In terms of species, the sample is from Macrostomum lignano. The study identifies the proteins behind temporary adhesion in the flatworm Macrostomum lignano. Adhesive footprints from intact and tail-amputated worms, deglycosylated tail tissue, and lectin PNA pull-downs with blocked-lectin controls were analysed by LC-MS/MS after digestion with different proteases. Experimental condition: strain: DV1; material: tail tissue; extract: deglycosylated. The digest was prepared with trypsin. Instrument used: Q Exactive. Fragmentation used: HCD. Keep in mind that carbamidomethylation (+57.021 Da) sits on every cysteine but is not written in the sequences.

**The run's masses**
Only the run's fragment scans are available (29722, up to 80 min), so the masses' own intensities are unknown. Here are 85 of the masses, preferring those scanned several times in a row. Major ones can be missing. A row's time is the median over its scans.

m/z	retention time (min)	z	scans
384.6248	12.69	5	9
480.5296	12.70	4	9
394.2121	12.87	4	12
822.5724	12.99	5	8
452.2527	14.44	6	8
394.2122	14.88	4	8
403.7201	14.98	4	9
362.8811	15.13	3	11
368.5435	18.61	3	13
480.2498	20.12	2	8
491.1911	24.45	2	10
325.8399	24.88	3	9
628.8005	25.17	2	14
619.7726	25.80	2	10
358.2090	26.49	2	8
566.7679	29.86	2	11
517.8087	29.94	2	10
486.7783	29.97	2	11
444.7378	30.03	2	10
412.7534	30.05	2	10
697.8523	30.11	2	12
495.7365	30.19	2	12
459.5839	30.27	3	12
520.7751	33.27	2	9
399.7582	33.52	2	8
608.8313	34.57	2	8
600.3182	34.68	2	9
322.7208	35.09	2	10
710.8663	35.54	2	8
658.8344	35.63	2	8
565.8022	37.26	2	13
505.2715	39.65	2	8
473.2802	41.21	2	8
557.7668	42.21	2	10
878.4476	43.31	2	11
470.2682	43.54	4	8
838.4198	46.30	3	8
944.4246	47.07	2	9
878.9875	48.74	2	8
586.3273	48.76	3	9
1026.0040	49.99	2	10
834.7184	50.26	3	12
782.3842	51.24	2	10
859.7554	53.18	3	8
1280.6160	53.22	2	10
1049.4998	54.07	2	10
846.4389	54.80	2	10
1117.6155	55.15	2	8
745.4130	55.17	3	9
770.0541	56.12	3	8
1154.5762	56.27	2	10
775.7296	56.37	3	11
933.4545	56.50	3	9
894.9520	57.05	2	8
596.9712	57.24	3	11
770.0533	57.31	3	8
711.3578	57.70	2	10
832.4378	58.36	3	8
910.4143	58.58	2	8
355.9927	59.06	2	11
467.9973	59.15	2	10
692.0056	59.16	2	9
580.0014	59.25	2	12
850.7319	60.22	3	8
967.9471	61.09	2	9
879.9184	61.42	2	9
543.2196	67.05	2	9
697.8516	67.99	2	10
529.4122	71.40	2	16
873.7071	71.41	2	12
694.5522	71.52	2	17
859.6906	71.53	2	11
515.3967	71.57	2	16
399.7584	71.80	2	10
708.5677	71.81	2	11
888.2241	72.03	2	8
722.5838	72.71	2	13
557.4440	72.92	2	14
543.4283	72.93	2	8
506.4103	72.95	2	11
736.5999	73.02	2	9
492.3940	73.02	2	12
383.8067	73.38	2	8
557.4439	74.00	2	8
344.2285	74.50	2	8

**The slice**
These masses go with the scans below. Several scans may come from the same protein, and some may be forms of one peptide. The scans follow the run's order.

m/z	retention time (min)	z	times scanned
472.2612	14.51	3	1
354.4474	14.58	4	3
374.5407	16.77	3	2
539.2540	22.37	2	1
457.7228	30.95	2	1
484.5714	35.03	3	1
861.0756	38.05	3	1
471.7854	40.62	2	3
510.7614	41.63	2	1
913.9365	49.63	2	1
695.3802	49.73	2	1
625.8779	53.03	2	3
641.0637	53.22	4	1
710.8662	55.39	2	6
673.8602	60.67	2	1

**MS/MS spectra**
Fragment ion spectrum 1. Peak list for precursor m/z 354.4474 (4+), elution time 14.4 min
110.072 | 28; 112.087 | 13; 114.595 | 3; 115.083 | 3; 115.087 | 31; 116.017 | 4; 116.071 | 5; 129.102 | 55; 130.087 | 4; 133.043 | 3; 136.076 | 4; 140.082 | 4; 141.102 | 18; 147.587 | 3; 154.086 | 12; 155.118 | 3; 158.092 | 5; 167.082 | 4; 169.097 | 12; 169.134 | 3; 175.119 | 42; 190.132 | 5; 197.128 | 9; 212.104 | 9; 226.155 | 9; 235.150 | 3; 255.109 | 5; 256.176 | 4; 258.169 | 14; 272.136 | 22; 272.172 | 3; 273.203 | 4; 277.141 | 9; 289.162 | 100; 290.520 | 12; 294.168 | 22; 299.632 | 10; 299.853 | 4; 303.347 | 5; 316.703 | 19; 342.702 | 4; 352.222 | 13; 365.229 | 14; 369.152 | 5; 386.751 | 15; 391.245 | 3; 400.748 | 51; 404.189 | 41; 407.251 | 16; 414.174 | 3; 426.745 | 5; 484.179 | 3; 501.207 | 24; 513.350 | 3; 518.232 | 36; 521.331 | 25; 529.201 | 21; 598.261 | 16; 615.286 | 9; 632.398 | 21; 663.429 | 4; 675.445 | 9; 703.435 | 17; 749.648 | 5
Call: HRIPKPAPNDNR (99%)
Source protein: EF-hand domain-containing family member C2 (BOX15_Mlig019958g2, A0A267FRT0)
Peak labels:
110.072 | 28 immonium H; 112.087 | 13 immonium R-NH3; 114.595 | 3 ?; 115.083 | 3 ?; 115.087 | 31 ?; 116.017 | 4 ?; 116.071 | 5 ?; 129.102 | 55 ?; 130.087 | 4 ?; 133.043 | 3 ?; 136.076 | 4 ?; 140.082 | 4 ?; 141.102 | 18 int PA-CO; 147.587 | 3 b2++; 154.086 | 12 ?; 155.118 | 3 ?; 158.092 | 5 y1-NH3; 167.082 | 4 ?; 169.097 | 12 int PA; 169.134 | 3 ?; 175.119 | 42 y1; 190.132 | 5 ?; 197.128 | 9 ?; 212.104 | 9 int PN; 226.155 | 9 int PK; 235.150 | 3 ?; 255.109 | 5 ?; 256.176 | 4 ?; 258.169 | 14 ?; 272.136 | 22 y2-NH3; 272.172 | 3 ?; 273.203 | 4 ?; 277.141 | 9 b2-NH3; 289.162 | 100 y2; 290.520 | 12 ?; 294.168 | 22 b2; 299.632 | 10 y5-NH3++; 299.853 | 4 b8+++; 303.347 | 5 ?; 316.703 | 19 b5++; 342.702 | 4 ?; 352.222 | 13 ?; 365.229 | 14 b6++; 369.152 | 5 ?; 386.751 | 15 ?; 391.245 | 3 ?; 400.748 | 51 b7++; 404.189 | 41 y3; 407.251 | 16 b3; 414.174 | 3 ?; 426.745 | 5 ?; 484.179 | 3 ?; 501.207 | 24 y4-NH3; 513.350 | 3 ?; 518.232 | 36 y4; 521.331 | 25 ?; 529.201 | 21 ?; 598.261 | 16 y5-NH3; 615.286 | 9 y5; 632.398 | 21 b5; 663.429 | 4 ?; 675.445 | 9 ?; 703.435 | 17 ?; 749.648 | 5 ?

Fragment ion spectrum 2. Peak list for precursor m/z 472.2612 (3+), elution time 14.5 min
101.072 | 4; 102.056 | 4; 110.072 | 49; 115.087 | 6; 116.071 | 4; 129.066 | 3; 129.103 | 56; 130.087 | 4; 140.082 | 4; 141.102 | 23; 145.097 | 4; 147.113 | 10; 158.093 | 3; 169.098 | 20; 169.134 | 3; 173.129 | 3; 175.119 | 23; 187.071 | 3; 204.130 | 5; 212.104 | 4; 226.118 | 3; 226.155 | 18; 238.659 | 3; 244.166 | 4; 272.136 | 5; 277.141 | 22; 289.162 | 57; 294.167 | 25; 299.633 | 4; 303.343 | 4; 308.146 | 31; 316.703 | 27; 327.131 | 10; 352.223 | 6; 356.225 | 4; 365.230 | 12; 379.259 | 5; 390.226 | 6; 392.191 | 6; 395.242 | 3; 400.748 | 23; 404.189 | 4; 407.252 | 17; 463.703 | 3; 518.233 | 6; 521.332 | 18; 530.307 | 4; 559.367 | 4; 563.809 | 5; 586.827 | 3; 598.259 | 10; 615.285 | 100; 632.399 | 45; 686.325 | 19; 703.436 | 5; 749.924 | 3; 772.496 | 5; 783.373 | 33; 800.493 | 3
The same neutral mass as scan 1, in a different charge state and at about the same time. Shared peaks include that scan's b5++, b6++, b7++, y1, y2, y3, y4 and y5.
Call: HRIPKPAPNDNR (99%)
Source protein: EF-hand domain-containing family member C2 (BOX15_Mlig019958g2, A0A267FRT0)
Peak labels:
101.072 | 4 ?; 102.056 | 4 ?; 110.072 | 49 immonium H; 115.087 | 6 ?; 116.071 | 4 ?; 129.066 | 3 ?; 129.103 | 56 ?; 130.087 | 4 ?; 140.082 | 4 ?; 141.102 | 23 int PA-CO; 145.097 | 4 ?; 147.113 | 10 ?; 158.093 | 3 y1-NH3; 169.098 | 20 int PA; 169.134 | 3 ?; 173.129 | 3 ?; 175.119 | 23 y1; 187.071 | 3 ?; 204.130 | 5 b3++; 212.104 | 4 int PN; 226.118 | 3 ?; 226.155 | 18 int PK; 238.659 | 3 ?; 244.166 | 4 ?; 272.136 | 5 y2-NH3; 277.141 | 22 b2-NH3; 289.162 | 57 y2; 294.167 | 25 b2; 299.633 | 4 y5-NH3++; 303.343 | 4 ?; 308.146 | 31 y5++; 316.703 | 27 b5++; 327.131 | 10 int PND; 352.223 | 6 ?; 356.225 | 4 b6-H2O++; 365.230 | 12 b6++; 379.259 | 5 a3; 390.226 | 6 b3-NH3; 392.191 | 6 y7++; 395.242 | 3 ?; 400.748 | 23 b7++; 404.189 | 4 y3; 407.252 | 17 b3; 463.703 | 3 ?; 518.233 | 6 y4; 521.332 | 18 ?; 530.307 | 4 ?; 559.367 | 4 ?; 563.809 | 5 b10++; 586.827 | 3 ?; 598.259 | 10 y5-NH3; 615.285 | 100 y5; 632.399 | 45 b5; 686.325 | 19 y6; 703.436 | 5 ?; 749.924 | 3 ?; 772.496 | 5 a7; 783.373 | 33 y7; 800.493 | 3 b7

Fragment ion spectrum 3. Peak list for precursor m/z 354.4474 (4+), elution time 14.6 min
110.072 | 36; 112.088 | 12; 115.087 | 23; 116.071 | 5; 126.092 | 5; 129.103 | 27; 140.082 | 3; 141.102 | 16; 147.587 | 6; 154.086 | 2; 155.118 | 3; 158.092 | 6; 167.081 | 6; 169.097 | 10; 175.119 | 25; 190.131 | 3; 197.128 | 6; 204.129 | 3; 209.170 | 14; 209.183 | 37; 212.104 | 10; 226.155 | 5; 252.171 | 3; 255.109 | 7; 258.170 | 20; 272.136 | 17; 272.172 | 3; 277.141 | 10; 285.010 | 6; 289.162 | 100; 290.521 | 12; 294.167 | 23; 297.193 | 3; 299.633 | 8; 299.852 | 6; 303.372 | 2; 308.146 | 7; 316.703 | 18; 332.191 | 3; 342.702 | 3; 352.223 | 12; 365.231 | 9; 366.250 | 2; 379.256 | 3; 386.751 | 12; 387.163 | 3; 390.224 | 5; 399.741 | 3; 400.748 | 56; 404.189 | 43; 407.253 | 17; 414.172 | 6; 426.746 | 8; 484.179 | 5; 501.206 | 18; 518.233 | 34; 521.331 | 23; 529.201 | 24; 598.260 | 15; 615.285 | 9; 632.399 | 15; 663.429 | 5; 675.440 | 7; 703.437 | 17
Same precursor as scan 1 and at about the same time. Recurring here: scan 1's b6++, b7++, b8+++, y1, y2, y3, y4 and y5.
Call: HRIPKPAPNDNR (99%)
Source protein: EF-hand domain-containing family member C2 (BOX15_Mlig019958g2, A0A267FRT0)
Peak labels:
110.072 | 36 immonium H; 112.088 | 12 immonium R-NH3; 115.087 | 23 ?; 116.071 | 5 ?; 126.092 | 5 ?; 129.103 | 27 ?; 140.082 | 3 ?; 141.102 | 16 int PA-CO; 147.587 | 6 b2++; 154.086 | 2 ?; 155.118 | 3 ?; 158.092 | 6 y1-NH3; 167.081 | 6 ?; 169.097 | 10 int PA; 175.119 | 25 y1; 190.131 | 3 ?; 197.128 | 6 ?; 204.129 | 3 b3++; 209.170 | 14 ?; 209.183 | 37 ?; 212.104 | 10 int PN; 226.155 | 5 int PK; 252.171 | 3 ?; 255.109 | 7 ?; 258.170 | 20 ?; 272.136 | 17 y2-NH3; 272.172 | 3 ?; 277.141 | 10 b2-NH3; 285.010 | 6 ?; 289.162 | 100 y2; 290.521 | 12 ?; 294.167 | 23 b2; 297.193 | 3 int KPA; 299.633 | 8 y5-NH3++; 299.852 | 6 b8+++; 303.372 | 2 ?; 308.146 | 7 y5++; 316.703 | 18 b5++; 332.191 | 3 ?; 342.702 | 3 ?; 352.223 | 12 ?; 365.231 | 9 b6++; 366.250 | 2 ?; 379.256 | 3 a3; 386.751 | 12 ?; 387.163 | 3 y3-NH3; 390.224 | 5 b3-NH3; 399.741 | 3 ?; 400.748 | 56 b7++; 404.189 | 43 y3; 407.253 | 17 b3; 414.172 | 6 ?; 426.746 | 8 ?; 484.179 | 5 ?; 501.206 | 18 y4-NH3; 518.233 | 34 y4; 521.331 | 23 ?; 529.201 | 24 ?; 598.260 | 15 y5-NH3; 615.285 | 9 y5; 632.399 | 15 b5; 663.429 | 5 ?; 675.440 | 7 ?; 703.437 | 17 ?

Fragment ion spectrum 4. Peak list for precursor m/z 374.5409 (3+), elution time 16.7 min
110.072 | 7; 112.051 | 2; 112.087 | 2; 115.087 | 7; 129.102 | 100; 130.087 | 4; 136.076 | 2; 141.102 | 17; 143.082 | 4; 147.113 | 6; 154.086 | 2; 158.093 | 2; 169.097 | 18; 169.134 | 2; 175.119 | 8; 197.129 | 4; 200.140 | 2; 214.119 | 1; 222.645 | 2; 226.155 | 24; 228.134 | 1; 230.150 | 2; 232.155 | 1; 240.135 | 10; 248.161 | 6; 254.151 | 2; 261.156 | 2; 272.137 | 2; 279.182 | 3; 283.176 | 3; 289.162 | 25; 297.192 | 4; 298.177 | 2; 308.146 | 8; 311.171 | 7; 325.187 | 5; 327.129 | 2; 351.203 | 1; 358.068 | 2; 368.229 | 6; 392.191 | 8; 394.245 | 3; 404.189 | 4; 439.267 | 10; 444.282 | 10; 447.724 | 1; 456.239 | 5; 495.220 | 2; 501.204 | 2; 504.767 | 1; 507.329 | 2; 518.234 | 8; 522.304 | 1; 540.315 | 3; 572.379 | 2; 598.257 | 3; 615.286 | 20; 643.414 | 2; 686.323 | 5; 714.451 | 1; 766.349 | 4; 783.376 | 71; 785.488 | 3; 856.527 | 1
Against scan 1, this peptide measures about 293.16 Da lighter. Recurring here: scan 1's y1, y2, y3, y4 and y5.
Call: IPKPAPNDNR (99%)
Source protein: EF-hand domain-containing family member C2 (BOX15_Mlig019958g2, A0A267FRT0)
Peak labels:
110.072 | 7 ?; 112.051 | 2 ?; 112.087 | 2 immonium R-NH3; 115.087 | 7 ?; 129.102 | 100 ?; 130.087 | 4 ?; 136.076 | 2 ?; 141.102 | 17 ?; 143.082 | 4 ?; 147.113 | 6 ?; 154.086 | 2 ?; 158.093 | 2 y1-NH3; 169.097 | 18 ?; 169.134 | 2 ?; 175.119 | 8 y1; 197.129 | 4 ?; 200.140 | 2 ?; 214.119 | 1 ?; 222.645 | 2 ?; 226.155 | 24 ?; 228.134 | 1 ?; 230.150 | 2 ?; 232.155 | 1 ?; 240.135 | 10 ?; 248.161 | 6 ?; 254.151 | 2 ?; 261.156 | 2 ?; 272.137 | 2 y2-NH3; 279.182 | 3 ?; 283.176 | 3 ?; 289.162 | 25 y2; 297.192 | 4 int KPA; 298.177 | 2 ?; 308.146 | 8 y5++; 311.171 | 7 ?; 325.187 | 5 ?; 327.129 | 2 int PND; 351.203 | 1 b7-NH3++; 358.068 | 2 ?; 368.229 | 6 ?; 392.191 | 8 y7++; 394.245 | 3 int PKPA; 404.189 | 4 y3; 439.267 | 10 ?; 444.282 | 10 ?; 447.724 | 1 y8-NH3++; 456.239 | 5 y8++; 495.220 | 2 int PAPND; 501.204 | 2 y4-NH3; 504.767 | 1 y9++; 507.329 | 2 b5; 518.234 | 8 y4; 522.304 | 1 ?; 540.315 | 3 ?; 572.379 | 2 ?; 598.257 | 3 y5-NH3; 615.286 | 20 y5; 643.414 | 2 ?; 686.323 | 5 y6; 714.451 | 1 ?; 766.349 | 4 y7-NH3; 783.376 | 71 y7; 785.488 | 3 ?; 856.527 | 1 ?

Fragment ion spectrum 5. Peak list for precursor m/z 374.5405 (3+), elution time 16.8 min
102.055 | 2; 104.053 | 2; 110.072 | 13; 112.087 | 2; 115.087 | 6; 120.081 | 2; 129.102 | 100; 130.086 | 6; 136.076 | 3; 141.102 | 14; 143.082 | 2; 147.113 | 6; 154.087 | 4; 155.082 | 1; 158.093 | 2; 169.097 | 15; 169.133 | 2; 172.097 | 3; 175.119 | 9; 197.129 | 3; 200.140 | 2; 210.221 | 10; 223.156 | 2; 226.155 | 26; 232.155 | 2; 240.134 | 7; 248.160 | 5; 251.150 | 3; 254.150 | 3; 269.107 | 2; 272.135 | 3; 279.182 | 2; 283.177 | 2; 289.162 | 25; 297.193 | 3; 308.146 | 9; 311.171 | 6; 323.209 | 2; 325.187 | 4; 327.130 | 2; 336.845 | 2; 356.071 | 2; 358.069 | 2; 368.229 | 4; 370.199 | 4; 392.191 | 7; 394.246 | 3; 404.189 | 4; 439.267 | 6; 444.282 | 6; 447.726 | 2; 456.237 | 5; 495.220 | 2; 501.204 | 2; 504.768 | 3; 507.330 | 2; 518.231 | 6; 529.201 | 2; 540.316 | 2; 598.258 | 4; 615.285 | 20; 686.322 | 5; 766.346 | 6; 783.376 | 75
The same precursor as scan 4 and at about the same time. Recurring here: that scan's y4, y5, y5++, y6, y7, y7++, y8++ and y9++.
Call: IPKPAPNDNR (99%)
Source protein: EF-hand domain-containing family member C2 (BOX15_Mlig019958g2, A0A267FRT0)
Peak labels:
102.055 | 2 ?; 104.053 | 2 ?; 110.072 | 13 ?; 112.087 | 2 immonium R-NH3; 115.087 | 6 ?; 120.081 | 2 ?; 129.102 | 100 ?; 130.086 | 6 ?; 136.076 | 3 ?; 141.102 | 14 ?; 143.082 | 2 ?; 147.113 | 6 ?; 154.087 | 4 ?; 155.082 | 1 ?; 158.093 | 2 y1-NH3; 169.097 | 15 ?; 169.133 | 2 ?; 172.097 | 3 ?; 175.119 | 9 y1; 197.129 | 3 ?; 200.140 | 2 ?; 210.221 | 10 ?; 223.156 | 2 ?; 226.155 | 26 ?; 232.155 | 2 ?; 240.134 | 7 ?; 248.160 | 5 ?; 251.150 | 3 ?; 254.150 | 3 ?; 269.107 | 2 ?; 272.135 | 3 y2-NH3; 279.182 | 2 ?; 283.177 | 2 ?; 289.162 | 25 y2; 297.193 | 3 int KPA; 308.146 | 9 y5++; 311.171 | 6 ?; 323.209 | 2 int PKP; 325.187 | 4 ?; 327.130 | 2 int PND; 336.845 | 2 y9+++; 356.071 | 2 ?; 358.069 | 2 ?; 368.229 | 4 ?; 370.199 | 4 ?; 392.191 | 7 y7++; 394.246 | 3 int PKPA; 404.189 | 4 y3; 439.267 | 6 ?; 444.282 | 6 ?; 447.726 | 2 y8-NH3++; 456.237 | 5 y8++; 495.220 | 2 int PAPND; 501.204 | 2 y4-NH3; 504.768 | 3 y9++; 507.330 | 2 b5; 518.231 | 6 y4; 529.201 | 2 ?; 540.316 | 2 ?; 598.258 | 4 y5-NH3; 615.285 | 20 y5; 686.322 | 5 y6; 766.346 | 6 y7-NH3; 783.376 | 75 y7

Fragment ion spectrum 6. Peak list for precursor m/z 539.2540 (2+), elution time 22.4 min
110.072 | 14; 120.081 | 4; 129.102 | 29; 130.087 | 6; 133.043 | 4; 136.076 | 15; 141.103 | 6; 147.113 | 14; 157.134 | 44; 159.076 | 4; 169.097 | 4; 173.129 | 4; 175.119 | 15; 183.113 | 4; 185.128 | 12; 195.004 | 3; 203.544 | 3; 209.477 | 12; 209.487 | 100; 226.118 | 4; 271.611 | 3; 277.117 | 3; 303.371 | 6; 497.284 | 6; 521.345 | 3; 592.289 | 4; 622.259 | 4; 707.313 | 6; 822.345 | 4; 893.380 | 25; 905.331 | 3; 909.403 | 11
Call: AIADDCVSAR (90%)
Source protein: 3-hydroxyisobutyryl-CoA hydrolase, mitochondrial (BOX15_Mlig003085g2, A0A267E880)
Peak labels:
110.072 | 14 ?; 120.081 | 4 ?; 129.102 | 29 ?; 130.087 | 6 ?; 133.043 | 4 immonium C(cam); 136.076 | 15 ?; 141.103 | 6 ?; 147.113 | 14 ?; 157.134 | 44 a2; 159.076 | 4 ?; 169.097 | 4 ?; 173.129 | 4 ?; 175.119 | 15 y1; 183.113 | 4 ?; 185.128 | 12 b2; 195.004 | 3 ?; 203.544 | 3 ?; 209.477 | 12 ?; 209.487 | 100 ?; 226.118 | 4 ?; 271.611 | 3 ?; 277.117 | 3 ?; 303.371 | 6 ?; 497.284 | 6 ?; 521.345 | 3 ?; 592.289 | 4 y5; 622.259 | 4 ?; 707.313 | 6 y6; 822.345 | 4 y7; 893.380 | 25 y8; 905.331 | 3 ?; 909.403 | 11 ?

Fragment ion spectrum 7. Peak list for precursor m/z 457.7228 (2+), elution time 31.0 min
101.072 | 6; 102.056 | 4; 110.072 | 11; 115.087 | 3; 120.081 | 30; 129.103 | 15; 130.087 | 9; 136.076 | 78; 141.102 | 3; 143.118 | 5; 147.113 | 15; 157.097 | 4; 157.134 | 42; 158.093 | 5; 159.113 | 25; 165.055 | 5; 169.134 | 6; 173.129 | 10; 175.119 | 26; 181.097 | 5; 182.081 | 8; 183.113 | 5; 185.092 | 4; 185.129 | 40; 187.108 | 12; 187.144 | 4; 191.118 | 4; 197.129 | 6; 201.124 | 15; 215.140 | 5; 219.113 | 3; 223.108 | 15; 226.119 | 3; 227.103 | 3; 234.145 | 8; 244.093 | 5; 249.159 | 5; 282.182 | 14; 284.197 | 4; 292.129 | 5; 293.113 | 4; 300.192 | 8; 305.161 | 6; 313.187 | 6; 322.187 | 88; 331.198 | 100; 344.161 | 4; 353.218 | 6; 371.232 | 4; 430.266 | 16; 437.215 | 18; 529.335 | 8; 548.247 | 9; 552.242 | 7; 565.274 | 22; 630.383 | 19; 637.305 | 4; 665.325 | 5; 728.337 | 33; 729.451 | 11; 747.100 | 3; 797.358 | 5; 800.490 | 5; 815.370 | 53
Call: VSYQDFR (99%)
Source protein: EF-hand domain-containing family member C2 (BOX15_Mlig019958g2, A0A267FRT0)
Peak labels:
101.072 | 6 immonium Q; 102.056 | 4 ?; 110.072 | 11 ?; 115.087 | 3 ?; 120.081 | 30 immonium F; 129.103 | 15 ?; 130.087 | 9 ?; 136.076 | 78 immonium Y; 141.102 | 3 ?; 143.118 | 5 ?; 147.113 | 15 ?; 157.097 | 4 ?; 157.134 | 42 ?; 158.093 | 5 y1-NH3; 159.113 | 25 a2; 165.055 | 5 ?; 169.134 | 6 ?; 173.129 | 10 ?; 175.119 | 26 y1; 181.097 | 5 ?; 182.081 | 8 ?; 183.113 | 5 ?; 185.092 | 4 ?; 185.129 | 40 ?; 187.108 | 12 b2; 187.144 | 4 ?; 191.118 | 4 ?; 197.129 | 6 ?; 201.124 | 15 ?; 215.140 | 5 ?; 219.113 | 3 ?; 223.108 | 15 ?; 226.119 | 3 ?; 227.103 | 3 ?; 234.145 | 8 ?; 244.093 | 5 int QD; 249.159 | 5 ?; 282.182 | 14 ?; 284.197 | 4 ?; 292.129 | 5 int YQ; 293.113 | 4 ?; 300.192 | 8 ?; 305.161 | 6 y2-NH3; 313.187 | 6 ?; 322.187 | 88 y2; 331.198 | 100 ?; 344.161 | 4 ?; 353.218 | 6 ?; 371.232 | 4 ?; 430.266 | 16 ?; 437.215 | 18 y3; 529.335 | 8 ?; 548.247 | 9 y4-NH3; 552.242 | 7 ?; 565.274 | 22 y4; 630.383 | 19 ?; 637.305 | 4 ?; 665.325 | 5 ?; 728.337 | 33 y5; 729.451 | 11 ?; 747.100 | 3 ?; 797.358 | 5 y6-H2O; 800.490 | 5 ?; 815.370 | 53 y6

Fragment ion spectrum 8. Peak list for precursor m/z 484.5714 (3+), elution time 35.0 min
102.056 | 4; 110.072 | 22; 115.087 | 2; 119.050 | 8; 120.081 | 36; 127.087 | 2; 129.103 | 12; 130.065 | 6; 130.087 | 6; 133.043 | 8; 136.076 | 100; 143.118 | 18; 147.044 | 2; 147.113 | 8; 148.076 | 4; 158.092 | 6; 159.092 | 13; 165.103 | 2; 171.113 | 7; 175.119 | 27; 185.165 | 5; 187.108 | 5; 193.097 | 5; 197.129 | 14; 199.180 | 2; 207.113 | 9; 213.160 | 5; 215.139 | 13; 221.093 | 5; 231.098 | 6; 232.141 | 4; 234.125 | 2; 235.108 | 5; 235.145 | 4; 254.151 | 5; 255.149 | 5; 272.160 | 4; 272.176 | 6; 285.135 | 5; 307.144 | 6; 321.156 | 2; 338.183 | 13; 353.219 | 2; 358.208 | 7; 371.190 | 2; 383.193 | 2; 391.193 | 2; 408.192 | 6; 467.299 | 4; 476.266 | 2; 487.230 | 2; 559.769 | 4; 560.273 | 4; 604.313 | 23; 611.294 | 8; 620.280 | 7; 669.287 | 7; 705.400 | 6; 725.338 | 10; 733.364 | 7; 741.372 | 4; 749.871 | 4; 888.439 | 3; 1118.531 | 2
Call: YGITEFHPVTCK (99%)
Source protein: EF-hand domain-containing family member C2 (BOX15_Mlig019958g2, A0A267FRT0)
Peak labels:
102.056 | 4 immonium E; 110.072 | 22 immonium H; 115.087 | 2 ?; 119.050 | 8 ?; 120.081 | 36 immonium F; 127.087 | 2 ?; 129.103 | 12 y1-H2O; 130.065 | 6 ?; 130.087 | 6 y1-NH3; 133.043 | 8 immonium C(cam); 136.076 | 100 immonium Y; 143.118 | 18 int GI-CO; 147.044 | 2 ?; 147.113 | 8 y1; 148.076 | 4 ?; 158.092 | 6 ?; 159.092 | 13 ?; 165.103 | 2 ?; 171.113 | 7 int GI; 175.119 | 27 ?; 185.165 | 5 ?; 187.108 | 5 ?; 193.097 | 5 a2; 197.129 | 14 int PV; 199.180 | 2 ?; 207.113 | 9 ?; 213.160 | 5 ?; 215.139 | 13 int IT; 221.093 | 5 b2; 231.098 | 6 int TE; 232.141 | 4 ?; 234.125 | 2 ?; 235.108 | 5 ?; 235.145 | 4 ?; 254.151 | 5 int GIT-H2O; 255.149 | 5 ?; 272.160 | 4 int GIT; 272.176 | 6 ?; 285.135 | 5 int FH; 307.144 | 6 y2; 321.156 | 2 ?; 338.183 | 13 ?; 353.219 | 2 ?; 358.208 | 7 ?; 371.190 | 2 y6++; 383.193 | 2 ?; 391.193 | 2 ?; 408.192 | 6 y3; 467.299 | 4 ?; 476.266 | 2 ?; 487.230 | 2 ?; 559.769 | 4 y9++; 560.273 | 4 y9++ 13C; 604.313 | 23 y5; 611.294 | 8 ?; 620.280 | 7 ?; 669.287 | 7 ?; 705.400 | 6 ?; 725.338 | 10 ?; 733.364 | 7 ?; 741.372 | 4 y6; 749.871 | 4 ?; 888.439 | 3 y7; 1118.531 | 2 y9

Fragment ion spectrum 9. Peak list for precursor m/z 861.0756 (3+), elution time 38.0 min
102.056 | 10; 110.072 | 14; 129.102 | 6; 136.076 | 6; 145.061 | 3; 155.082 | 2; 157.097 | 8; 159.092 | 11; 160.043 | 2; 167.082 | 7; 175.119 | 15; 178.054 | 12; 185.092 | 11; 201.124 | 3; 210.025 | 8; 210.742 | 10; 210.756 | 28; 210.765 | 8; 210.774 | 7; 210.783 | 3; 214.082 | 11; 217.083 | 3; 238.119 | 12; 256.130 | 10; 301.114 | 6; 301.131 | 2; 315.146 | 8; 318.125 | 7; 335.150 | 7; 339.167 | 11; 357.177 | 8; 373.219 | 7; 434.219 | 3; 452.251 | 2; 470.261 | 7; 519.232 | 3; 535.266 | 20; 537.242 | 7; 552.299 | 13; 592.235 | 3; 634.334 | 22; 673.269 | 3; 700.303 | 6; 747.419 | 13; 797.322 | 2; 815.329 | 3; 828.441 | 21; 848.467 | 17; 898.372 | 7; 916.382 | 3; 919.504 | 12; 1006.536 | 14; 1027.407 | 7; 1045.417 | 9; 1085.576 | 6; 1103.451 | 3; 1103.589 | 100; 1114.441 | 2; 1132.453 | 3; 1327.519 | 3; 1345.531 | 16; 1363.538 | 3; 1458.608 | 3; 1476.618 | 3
Call: EAAQHYDTESSGSLPSATLVTVCR picked at isotope +2 (99%)
Source protein: EF-hand domain-containing family member C2 (BOX15_Mlig019958g2, A0A267FRT0)
Peak labels:
102.056 | 10 a1; 110.072 | 14 immonium H; 129.102 | 6 ?; 136.076 | 6 immonium Y; 145.061 | 3 int SG; 155.082 | 2 ?; 157.097 | 8 int PS-CO; 159.092 | 11 ?; 160.043 | 2 ?; 167.082 | 7 int PS-H2O; 175.119 | 15 y1; 178.054 | 12 ?; 185.092 | 11 int PS; 201.124 | 3 int SL; 210.025 | 8 ?; 210.742 | 10 ?; 210.756 | 28 ?; 210.765 | 8 ?; 210.774 | 7 ?; 210.783 | 3 ?; 214.082 | 11 ?; 217.083 | 3 int DT; 238.119 | 12 int PSA-H2O; 256.130 | 10 int PSA; 301.114 | 6 ?; 301.131 | 2 int HY; 315.146 | 8 ?; 318.125 | 7 y2-NH3; 335.150 | 7 y2; 339.167 | 11 ?; 357.177 | 8 int PSAT; 373.219 | 7 ?; 434.219 | 3 y3; 452.251 | 2 ?; 470.261 | 7 int PSATL; 519.232 | 3 b5-H2O; 535.266 | 20 y4; 537.242 | 7 b5; 552.299 | 13 y10++; 592.235 | 3 ?; 634.334 | 22 y5; 673.269 | 3 b13-H2O++; 700.303 | 6 b6; 747.419 | 13 y6; 797.322 | 2 b7-H2O; 815.329 | 3 b7; 828.441 | 21 ?; 848.467 | 17 y7; 898.372 | 7 b8-H2O; 916.382 | 3 b8; 919.504 | 12 y8; 1006.536 | 14 y9; 1027.407 | 7 b9-H2O; 1045.417 | 9 b9; 1085.576 | 6 y10-H2O; 1103.451 | 3 ?; 1103.589 | 100 y10; 1114.441 | 2 b10-H2O; 1132.453 | 3 b10; 1327.519 | 3 ?; 1345.531 | 16 b13-H2O; 1363.538 | 3 b13; 1458.608 | 3 b14-H2O; 1476.618 | 3 b14

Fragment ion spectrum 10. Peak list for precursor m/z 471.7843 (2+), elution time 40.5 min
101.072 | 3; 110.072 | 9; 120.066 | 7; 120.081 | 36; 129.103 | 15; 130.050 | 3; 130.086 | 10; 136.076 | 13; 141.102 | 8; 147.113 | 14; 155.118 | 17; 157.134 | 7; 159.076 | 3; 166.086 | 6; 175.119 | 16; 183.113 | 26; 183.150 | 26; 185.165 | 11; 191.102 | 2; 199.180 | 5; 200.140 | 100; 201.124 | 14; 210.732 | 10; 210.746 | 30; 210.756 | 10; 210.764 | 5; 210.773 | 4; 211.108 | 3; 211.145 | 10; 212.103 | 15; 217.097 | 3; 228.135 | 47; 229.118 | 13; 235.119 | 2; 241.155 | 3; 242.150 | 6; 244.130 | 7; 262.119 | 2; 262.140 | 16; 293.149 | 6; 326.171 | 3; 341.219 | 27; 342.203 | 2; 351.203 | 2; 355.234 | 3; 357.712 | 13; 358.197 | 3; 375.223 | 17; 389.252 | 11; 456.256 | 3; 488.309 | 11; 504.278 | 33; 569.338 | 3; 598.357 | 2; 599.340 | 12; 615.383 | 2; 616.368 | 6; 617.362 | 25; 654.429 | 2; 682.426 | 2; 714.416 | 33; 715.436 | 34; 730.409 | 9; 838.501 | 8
Call: NIVQLIDK (98%)
Source protein: EF-hand domain-containing family member C2 (BOX15_Mlig019958g2, A0A267FRT0)
Peak labels:
101.072 | 3 immonium Q; 110.072 | 9 ?; 120.066 | 7 ?; 120.081 | 36 ?; 129.103 | 15 y1-H2O; 130.050 | 3 ?; 130.086 | 10 y1-NH3; 136.076 | 13 ?; 141.102 | 8 ?; 147.113 | 14 y1; 155.118 | 17 ?; 157.134 | 7 ?; 159.076 | 3 ?; 166.086 | 6 ?; 175.119 | 16 ?; 183.113 | 26 ?; 183.150 | 26 ?; 185.165 | 11 ?; 191.102 | 2 ?; 199.180 | 5 ?; 200.140 | 100 a2; 201.124 | 14 ?; 210.732 | 10 ?; 210.746 | 30 ?; 210.756 | 10 ?; 210.764 | 5 ?; 210.773 | 4 ?; 211.108 | 3 b2-NH3; 211.145 | 10 ?; 212.103 | 15 ?; 217.097 | 3 ?; 228.135 | 47 b2; 229.118 | 13 ?; 235.119 | 2 ?; 241.155 | 3 ?; 242.150 | 6 ?; 244.130 | 7 y2-H2O; 262.119 | 2 ?; 262.140 | 16 y2; 293.149 | 6 ?; 326.171 | 3 ?; 341.219 | 27 int IVQ; 342.203 | 2 int LID; 351.203 | 2 ?; 355.234 | 3 int QLI; 357.712 | 13 ?; 358.197 | 3 y3-NH3; 375.223 | 17 y3; 389.252 | 11 ?; 456.256 | 3 ?; 488.309 | 11 y4; 504.278 | 33 ?; 569.338 | 3 ?; 598.357 | 2 y5-H2O; 599.340 | 12 y5-NH3; 615.383 | 2 ?; 616.368 | 6 y5; 617.362 | 25 ?; 654.429 | 2 ?; 682.426 | 2 ?; 714.416 | 33 ?; 715.436 | 34 y6; 730.409 | 9 ?; 838.501 | 8 ?

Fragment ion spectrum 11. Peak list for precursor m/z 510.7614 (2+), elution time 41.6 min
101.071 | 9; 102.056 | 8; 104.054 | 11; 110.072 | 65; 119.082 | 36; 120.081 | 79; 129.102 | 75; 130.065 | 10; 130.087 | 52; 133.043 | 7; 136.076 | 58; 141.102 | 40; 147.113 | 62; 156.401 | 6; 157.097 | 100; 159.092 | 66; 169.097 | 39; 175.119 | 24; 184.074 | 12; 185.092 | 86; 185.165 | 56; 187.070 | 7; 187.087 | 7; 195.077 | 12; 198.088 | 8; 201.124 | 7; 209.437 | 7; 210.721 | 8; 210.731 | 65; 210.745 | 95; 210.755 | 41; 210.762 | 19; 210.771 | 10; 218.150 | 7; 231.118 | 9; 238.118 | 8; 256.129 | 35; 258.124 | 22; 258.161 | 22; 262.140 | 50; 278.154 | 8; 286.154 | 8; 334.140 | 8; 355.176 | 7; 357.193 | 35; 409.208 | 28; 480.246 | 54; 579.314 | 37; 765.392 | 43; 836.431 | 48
Call: SPAWVAFDK (99%)
Source protein: EF-hand domain-containing family member C2 (BOX15_Mlig019958g2, A0A267FRT0)
Peak labels:
101.071 | 9 ?; 102.056 | 8 ?; 104.054 | 11 ?; 110.072 | 65 ?; 119.082 | 36 ?; 120.081 | 79 immonium F; 129.102 | 75 y1-H2O; 130.065 | 10 ?; 130.087 | 52 y1-NH3; 133.043 | 7 ?; 136.076 | 58 ?; 141.102 | 40 int PA-CO; 147.113 | 62 y1; 156.401 | 6 ?; 157.097 | 100 a2; 159.092 | 66 immonium W; 169.097 | 39 int PA; 175.119 | 24 ?; 184.074 | 12 ?; 185.092 | 86 b2; 185.165 | 56 ?; 187.070 | 7 ?; 187.087 | 7 ?; 195.077 | 12 ?; 198.088 | 8 ?; 201.124 | 7 ?; 209.437 | 7 ?; 210.721 | 8 ?; 210.731 | 65 ?; 210.745 | 95 ?; 210.755 | 41 ?; 210.762 | 19 ?; 210.771 | 10 ?; 218.150 | 7 ?; 231.118 | 9 ?; 238.118 | 8 b3-H2O; 256.129 | 35 b3; 258.124 | 22 int AW; 258.161 | 22 int WV-CO; 262.140 | 50 y2; 278.154 | 8 ?; 286.154 | 8 int WV; 334.140 | 8 int AFD; 355.176 | 7 int PAW; 357.193 | 35 int AWV; 409.208 | 28 y3; 480.246 | 54 y4; 579.314 | 37 y5; 765.392 | 43 y6; 836.431 | 48 y7

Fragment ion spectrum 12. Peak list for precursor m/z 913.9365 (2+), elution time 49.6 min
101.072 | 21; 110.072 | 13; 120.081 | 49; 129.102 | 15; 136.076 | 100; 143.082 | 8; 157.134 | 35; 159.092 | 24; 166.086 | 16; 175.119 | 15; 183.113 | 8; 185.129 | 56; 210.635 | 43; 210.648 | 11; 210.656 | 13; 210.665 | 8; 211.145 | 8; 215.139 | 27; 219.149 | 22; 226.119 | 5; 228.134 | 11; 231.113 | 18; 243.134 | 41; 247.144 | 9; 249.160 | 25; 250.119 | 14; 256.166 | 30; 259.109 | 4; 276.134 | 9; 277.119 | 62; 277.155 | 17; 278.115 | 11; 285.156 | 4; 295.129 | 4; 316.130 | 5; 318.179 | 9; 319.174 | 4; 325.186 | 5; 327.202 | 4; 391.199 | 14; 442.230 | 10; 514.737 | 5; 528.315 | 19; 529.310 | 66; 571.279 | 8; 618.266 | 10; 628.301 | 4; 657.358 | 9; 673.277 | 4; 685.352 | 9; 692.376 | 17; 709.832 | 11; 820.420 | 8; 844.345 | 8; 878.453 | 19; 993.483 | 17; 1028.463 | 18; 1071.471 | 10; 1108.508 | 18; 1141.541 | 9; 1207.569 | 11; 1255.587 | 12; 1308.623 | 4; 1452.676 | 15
Call: VFQGSTVDDWYPLSGR (99%)
Source protein: Protein kinase domain-containing protein (A0A1I8I7Q1)
Peak labels:
101.072 | 21 immonium Q; 110.072 | 13 ?; 120.081 | 49 immonium F; 129.102 | 15 ?; 136.076 | 100 immonium Y; 143.082 | 8 ?; 157.134 | 35 ?; 159.092 | 24 immonium W; 166.086 | 16 ?; 175.119 | 15 y1; 183.113 | 8 ?; 185.129 | 56 ?; 210.635 | 43 ?; 210.648 | 11 ?; 210.656 | 13 ?; 210.665 | 8 ?; 211.145 | 8 ?; 215.139 | 27 ?; 219.149 | 22 a2; 226.119 | 5 ?; 228.134 | 11 ?; 231.113 | 18 ?; 243.134 | 41 ?; 247.144 | 9 b2; 249.160 | 25 ?; 250.119 | 14 ?; 256.166 | 30 ?; 259.109 | 4 ?; 276.134 | 9 ?; 277.119 | 62 ?; 277.155 | 17 ?; 278.115 | 11 ?; 285.156 | 4 ?; 295.129 | 4 ?; 316.130 | 5 ?; 318.179 | 9 ?; 319.174 | 4 y3; 325.186 | 5 ?; 327.202 | 4 ?; 391.199 | 14 ?; 442.230 | 10 ?; 514.737 | 5 ?; 528.315 | 19 ?; 529.310 | 66 y5; 571.279 | 8 ?; 618.266 | 10 ?; 628.301 | 4 ?; 657.358 | 9 ?; 673.277 | 4 ?; 685.352 | 9 ?; 692.376 | 17 y6; 709.832 | 11 ?; 820.420 | 8 ?; 844.345 | 8 ?; 878.453 | 19 y7; 993.483 | 17 y8; 1028.463 | 18 ?; 1071.471 | 10 ?; 1108.508 | 18 y9; 1141.541 | 9 ?; 1207.569 | 11 y10; 1255.587 | 12 ?; 1308.623 | 4 y11; 1452.676 | 15 y13

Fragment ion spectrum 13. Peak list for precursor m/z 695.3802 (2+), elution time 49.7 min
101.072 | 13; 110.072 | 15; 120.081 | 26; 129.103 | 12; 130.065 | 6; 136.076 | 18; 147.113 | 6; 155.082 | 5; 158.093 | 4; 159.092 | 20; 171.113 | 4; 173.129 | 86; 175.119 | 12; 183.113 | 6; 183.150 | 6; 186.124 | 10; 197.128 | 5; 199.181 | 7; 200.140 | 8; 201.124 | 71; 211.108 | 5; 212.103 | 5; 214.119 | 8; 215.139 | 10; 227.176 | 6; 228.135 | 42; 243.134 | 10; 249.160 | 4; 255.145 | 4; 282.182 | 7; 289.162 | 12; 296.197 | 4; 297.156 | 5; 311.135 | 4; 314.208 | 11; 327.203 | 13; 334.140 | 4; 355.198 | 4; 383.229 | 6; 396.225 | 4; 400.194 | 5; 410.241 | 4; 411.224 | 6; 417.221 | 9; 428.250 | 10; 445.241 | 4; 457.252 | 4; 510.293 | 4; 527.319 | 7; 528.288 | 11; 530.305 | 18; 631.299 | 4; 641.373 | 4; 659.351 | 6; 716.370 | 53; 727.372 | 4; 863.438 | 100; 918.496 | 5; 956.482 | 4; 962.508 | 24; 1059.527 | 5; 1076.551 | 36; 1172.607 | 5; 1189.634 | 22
Call: TVLNVFGEIQGGR (99%)
Source protein: EF-hand domain-containing family member C2 (BOX15_Mlig019958g2, A0A267FRT0)
Peak labels:
101.072 | 13 immonium Q; 110.072 | 15 ?; 120.081 | 26 immonium F; 129.103 | 12 ?; 130.065 | 6 ?; 136.076 | 18 ?; 147.113 | 6 ?; 155.082 | 5 ?; 158.093 | 4 y1-NH3; 159.092 | 20 ?; 171.113 | 4 ?; 173.129 | 86 a2; 175.119 | 12 y1; 183.113 | 6 b2-H2O; 183.150 | 6 ?; 186.124 | 10 int NV-CO; 197.128 | 5 ?; 199.181 | 7 ?; 200.140 | 8 int LN-CO; 201.124 | 71 b2; 211.108 | 5 ?; 212.103 | 5 ?; 214.119 | 8 int NV; 215.139 | 10 int EI-CO; 227.176 | 6 ?; 228.135 | 42 int LN; 243.134 | 10 int EI; 249.160 | 4 ?; 255.145 | 4 ?; 282.182 | 7 ?; 289.162 | 12 y3; 296.197 | 4 b3-H2O; 297.156 | 5 ?; 311.135 | 4 ?; 314.208 | 11 b3; 327.203 | 13 int VLN; 334.140 | 4 int FGE; 355.198 | 4 ?; 383.229 | 6 ?; 396.225 | 4 ?; 400.194 | 5 y4-NH3; 410.241 | 4 b4-H2O; 411.224 | 6 b4-NH3; 417.221 | 9 y4; 428.250 | 10 b4; 445.241 | 4 ?; 457.252 | 4 ?; 510.293 | 4 b5-NH3; 527.319 | 7 b5; 528.288 | 11 ?; 530.305 | 18 y5; 631.299 | 4 ?; 641.373 | 4 ?; 659.351 | 6 y6; 716.370 | 53 y7; 727.372 | 4 ?; 863.438 | 100 y8; 918.496 | 5 ?; 956.482 | 4 ?; 962.508 | 24 y9; 1059.527 | 5 y10-NH3; 1076.551 | 36 y10; 1172.607 | 5 y11-NH3; 1189.634 | 22 y11

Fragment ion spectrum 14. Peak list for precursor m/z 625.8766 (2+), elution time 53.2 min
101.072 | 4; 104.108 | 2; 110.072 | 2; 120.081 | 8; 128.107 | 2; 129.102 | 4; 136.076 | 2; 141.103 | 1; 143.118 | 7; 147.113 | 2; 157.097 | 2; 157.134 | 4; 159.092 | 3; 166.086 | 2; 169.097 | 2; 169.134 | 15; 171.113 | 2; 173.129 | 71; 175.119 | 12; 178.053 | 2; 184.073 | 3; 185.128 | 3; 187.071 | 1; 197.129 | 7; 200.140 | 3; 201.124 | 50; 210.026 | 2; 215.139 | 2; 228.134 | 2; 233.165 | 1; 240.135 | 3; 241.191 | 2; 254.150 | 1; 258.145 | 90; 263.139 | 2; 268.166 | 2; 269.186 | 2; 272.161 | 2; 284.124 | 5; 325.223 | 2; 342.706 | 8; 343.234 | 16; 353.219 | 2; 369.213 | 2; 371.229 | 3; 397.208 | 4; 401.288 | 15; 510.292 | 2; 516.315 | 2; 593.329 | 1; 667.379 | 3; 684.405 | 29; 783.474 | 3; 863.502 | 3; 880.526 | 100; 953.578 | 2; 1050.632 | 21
Call: TVGLPVPADLLR (99%)
Source protein: EF-hand domain-containing family member C2 (BOX15_Mlig019958g2, A0A267FRT0)
Peak labels:
101.072 | 4 ?; 104.108 | 2 ?; 110.072 | 2 ?; 120.081 | 8 ?; 128.107 | 2 ?; 129.102 | 4 int VG-CO; 136.076 | 2 ?; 141.103 | 1 int PA-CO; 143.118 | 7 int GL-CO; 147.113 | 2 ?; 157.097 | 2 int VG; 157.134 | 4 ?; 159.092 | 3 ?; 166.086 | 2 ?; 169.097 | 2 int PA; 169.134 | 15 int PV-CO; 171.113 | 2 int GL; 173.129 | 71 a2; 175.119 | 12 y1; 178.053 | 2 ?; 184.073 | 3 ?; 185.128 | 3 ?; 187.071 | 1 int AD; 197.129 | 7 int PV; 200.140 | 3 ?; 201.124 | 50 b2; 210.026 | 2 ?; 215.139 | 2 ?; 228.134 | 2 ?; 233.165 | 1 ?; 240.135 | 3 b3-H2O; 241.191 | 2 ?; 254.150 | 1 ?; 258.145 | 90 b3; 263.139 | 2 ?; 268.166 | 2 int GLP; 269.186 | 2 ?; 272.161 | 2 ?; 284.124 | 5 int PAD; 325.223 | 2 ?; 342.706 | 8 y6++; 343.234 | 16 a4; 353.219 | 2 b4-H2O; 369.213 | 2 ?; 371.229 | 3 b4; 397.208 | 4 int PADL; 401.288 | 15 y3; 510.292 | 2 int PADLL; 516.315 | 2 y4; 593.329 | 1 int PVPADL; 667.379 | 3 y6-NH3; 684.405 | 29 y6; 783.474 | 3 y7; 863.502 | 3 y8-NH3; 880.526 | 100 y8; 953.578 | 2 ?; 1050.632 | 21 y10

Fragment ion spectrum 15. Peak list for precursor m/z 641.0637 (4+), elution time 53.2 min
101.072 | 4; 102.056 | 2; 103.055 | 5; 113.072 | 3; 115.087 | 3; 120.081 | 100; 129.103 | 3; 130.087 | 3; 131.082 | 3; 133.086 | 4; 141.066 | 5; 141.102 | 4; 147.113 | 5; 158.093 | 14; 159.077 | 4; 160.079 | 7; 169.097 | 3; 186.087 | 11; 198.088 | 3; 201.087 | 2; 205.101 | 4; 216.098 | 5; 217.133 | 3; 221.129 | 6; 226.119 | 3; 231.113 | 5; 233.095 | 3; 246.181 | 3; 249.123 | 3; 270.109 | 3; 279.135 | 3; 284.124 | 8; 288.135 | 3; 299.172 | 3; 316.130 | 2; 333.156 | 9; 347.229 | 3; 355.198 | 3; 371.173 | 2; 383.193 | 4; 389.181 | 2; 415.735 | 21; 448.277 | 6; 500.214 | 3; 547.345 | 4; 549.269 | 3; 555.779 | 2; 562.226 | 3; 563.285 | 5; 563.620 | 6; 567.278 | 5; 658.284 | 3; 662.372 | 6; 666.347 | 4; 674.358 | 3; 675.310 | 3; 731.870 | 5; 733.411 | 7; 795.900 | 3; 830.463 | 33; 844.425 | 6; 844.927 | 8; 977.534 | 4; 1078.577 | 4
Call: no reliable match

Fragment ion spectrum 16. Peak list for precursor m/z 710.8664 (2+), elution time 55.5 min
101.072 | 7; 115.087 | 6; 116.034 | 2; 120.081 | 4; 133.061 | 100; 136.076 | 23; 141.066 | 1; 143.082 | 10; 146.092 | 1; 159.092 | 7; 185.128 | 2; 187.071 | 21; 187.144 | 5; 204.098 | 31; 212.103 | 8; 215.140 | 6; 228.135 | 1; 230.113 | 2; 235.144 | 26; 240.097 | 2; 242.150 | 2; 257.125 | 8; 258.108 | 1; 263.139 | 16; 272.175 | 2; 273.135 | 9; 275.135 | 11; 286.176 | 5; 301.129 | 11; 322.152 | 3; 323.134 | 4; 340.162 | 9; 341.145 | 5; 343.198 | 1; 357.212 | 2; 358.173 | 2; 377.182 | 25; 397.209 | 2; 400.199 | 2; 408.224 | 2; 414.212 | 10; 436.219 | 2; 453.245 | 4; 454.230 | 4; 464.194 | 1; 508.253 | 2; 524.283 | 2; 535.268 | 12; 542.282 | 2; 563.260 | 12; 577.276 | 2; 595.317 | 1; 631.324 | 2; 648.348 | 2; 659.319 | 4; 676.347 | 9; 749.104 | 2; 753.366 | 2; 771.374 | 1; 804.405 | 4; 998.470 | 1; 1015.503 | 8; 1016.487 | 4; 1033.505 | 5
Call: no peptide assigned

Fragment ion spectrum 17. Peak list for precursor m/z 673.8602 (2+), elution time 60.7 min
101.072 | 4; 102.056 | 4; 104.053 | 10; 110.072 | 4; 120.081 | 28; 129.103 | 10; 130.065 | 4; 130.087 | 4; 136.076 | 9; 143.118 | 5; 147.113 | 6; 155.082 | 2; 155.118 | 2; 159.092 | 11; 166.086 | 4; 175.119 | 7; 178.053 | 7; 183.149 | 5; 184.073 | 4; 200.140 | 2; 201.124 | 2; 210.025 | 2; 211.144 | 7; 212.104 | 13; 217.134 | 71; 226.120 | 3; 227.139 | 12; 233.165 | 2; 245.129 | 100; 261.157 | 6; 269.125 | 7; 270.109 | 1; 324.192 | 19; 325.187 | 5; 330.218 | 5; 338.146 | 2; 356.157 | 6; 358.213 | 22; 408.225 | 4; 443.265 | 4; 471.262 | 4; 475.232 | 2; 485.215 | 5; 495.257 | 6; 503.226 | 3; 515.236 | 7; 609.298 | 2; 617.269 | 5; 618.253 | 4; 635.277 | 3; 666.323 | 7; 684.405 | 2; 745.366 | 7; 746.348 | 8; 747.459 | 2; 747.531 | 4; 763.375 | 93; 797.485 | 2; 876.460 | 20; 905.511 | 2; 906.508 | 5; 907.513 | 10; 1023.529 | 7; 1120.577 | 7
Call: (ac)-ALPFLPGNSFNK (99%)
Source protein: EF-hand domain-containing family member C2 (BOX15_Mlig019958g2, A0A267FRT0)
Peak labels:
101.072 | 4 ?; 102.056 | 4 ?; 104.053 | 10 ?; 110.072 | 4 ?; 120.081 | 28 immonium F; 129.103 | 10 y1-H2O; 130.065 | 4 ?; 130.087 | 4 y1-NH3; 136.076 | 9 ?; 143.118 | 5 ?; 147.113 | 6 y1; 155.082 | 2 ?; 155.118 | 2 ?; 159.092 | 11 ?; 166.086 | 4 ?; 175.119 | 7 ?; 178.053 | 7 ?; 183.149 | 5 ?; 184.073 | 4 ?; 200.140 | 2 ?; 201.124 | 2 ?; 210.025 | 2 ?; 211.144 | 7 ?; 212.104 | 13 ?; 217.134 | 71 ?; 226.120 | 3 ?; 227.139 | 12 b2; 233.165 | 2 ?; 245.129 | 100 ?; 261.157 | 6 y2; 269.125 | 7 int PGN; 270.109 | 1 ?; 324.192 | 19 b3; 325.187 | 5 ?; 330.218 | 5 ?; 338.146 | 2 ?; 356.157 | 6 int PGNS; 358.213 | 22 int LPF; 408.225 | 4 y3; 443.265 | 4 a4; 471.262 | 4 b4; 475.232 | 2 ?; 485.215 | 5 ?; 495.257 | 6 y4; 503.226 | 3 int PGNSF; 515.236 | 7 ?; 609.298 | 2 y5; 617.269 | 5 int PGNSFN; 618.253 | 4 ?; 635.277 | 3 ?; 666.323 | 7 y6; 684.405 | 2 ?; 745.366 | 7 y7-H2O; 746.348 | 8 y7-NH3; 747.459 | 2 ?; 747.531 | 4 ?; 763.375 | 93 y7; 797.485 | 2 ?; 876.460 | 20 y8; 905.511 | 2 ?; 906.508 | 5 ?; 907.513 | 10 ?; 1023.529 | 7 y9; 1120.577 | 7 y10

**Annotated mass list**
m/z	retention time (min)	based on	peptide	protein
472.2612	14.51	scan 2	HRIPKPAPNDNR	EF-hand domain-containing family member C2 (A0A267FRT0)
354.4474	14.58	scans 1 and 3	HRIPKPAPNDNR	EF-hand domain-containing family member C2 (A0A267FRT0)
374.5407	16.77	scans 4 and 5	IPKPAPNDNR	EF-hand domain-containing family member C2 (A0A267FRT0)
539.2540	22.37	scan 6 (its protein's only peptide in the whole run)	AIADDCVSAR	3-hydroxyisobutyryl-CoA hydrolase, mitochondrial (A0A267E880) (rests on one peptide)
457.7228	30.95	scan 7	VSYQDFR	EF-hand domain-containing family member C2 (A0A267FRT0)
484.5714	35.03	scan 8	YGITEFHPVTCK	EF-hand domain-containing family member C2 (A0A267FRT0)
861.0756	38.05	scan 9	EAAQHYDTESSGSLPSATLVTVCR picked at isotope +2	EF-hand domain-containing family member C2 (A0A267FRT0)
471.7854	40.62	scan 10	NIVQLIDK	EF-hand domain-containing family member C2 (A0A267FRT0)
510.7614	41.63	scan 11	SPAWVAFDK	EF-hand domain-containing family member C2 (A0A267FRT0)
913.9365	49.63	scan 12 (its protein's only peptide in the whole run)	VFQGSTVDDWYPLSGR	Protein kinase domain-containing protein (A0A1I8I7Q1) (rests on one peptide)
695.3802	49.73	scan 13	TVLNVFGEIQGGR	EF-hand domain-containing family member C2 (A0A267FRT0)
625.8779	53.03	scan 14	TVGLPVPADLLR	EF-hand domain-containing family member C2 (A0A267FRT0)
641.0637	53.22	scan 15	unassigned	-
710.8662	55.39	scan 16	unassigned	-
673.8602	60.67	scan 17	(ac)-ALPFLPGNSFNK	EF-hand domain-containing family member C2 (A0A267FRT0)

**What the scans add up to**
- Scans 1, 2, 3, 4, 5, 7, 8, 9, 10, 11, 13, 14 and 17: 10 peptides of EF-hand domain-containing family member C2 (BOX15_Mlig019958g2, A0A267FRT0). These scans cover residues 2-13, 68-76, 134-145, 301-313, 364-375, 415-422, 576-582 and 640-675 of its 753 residues.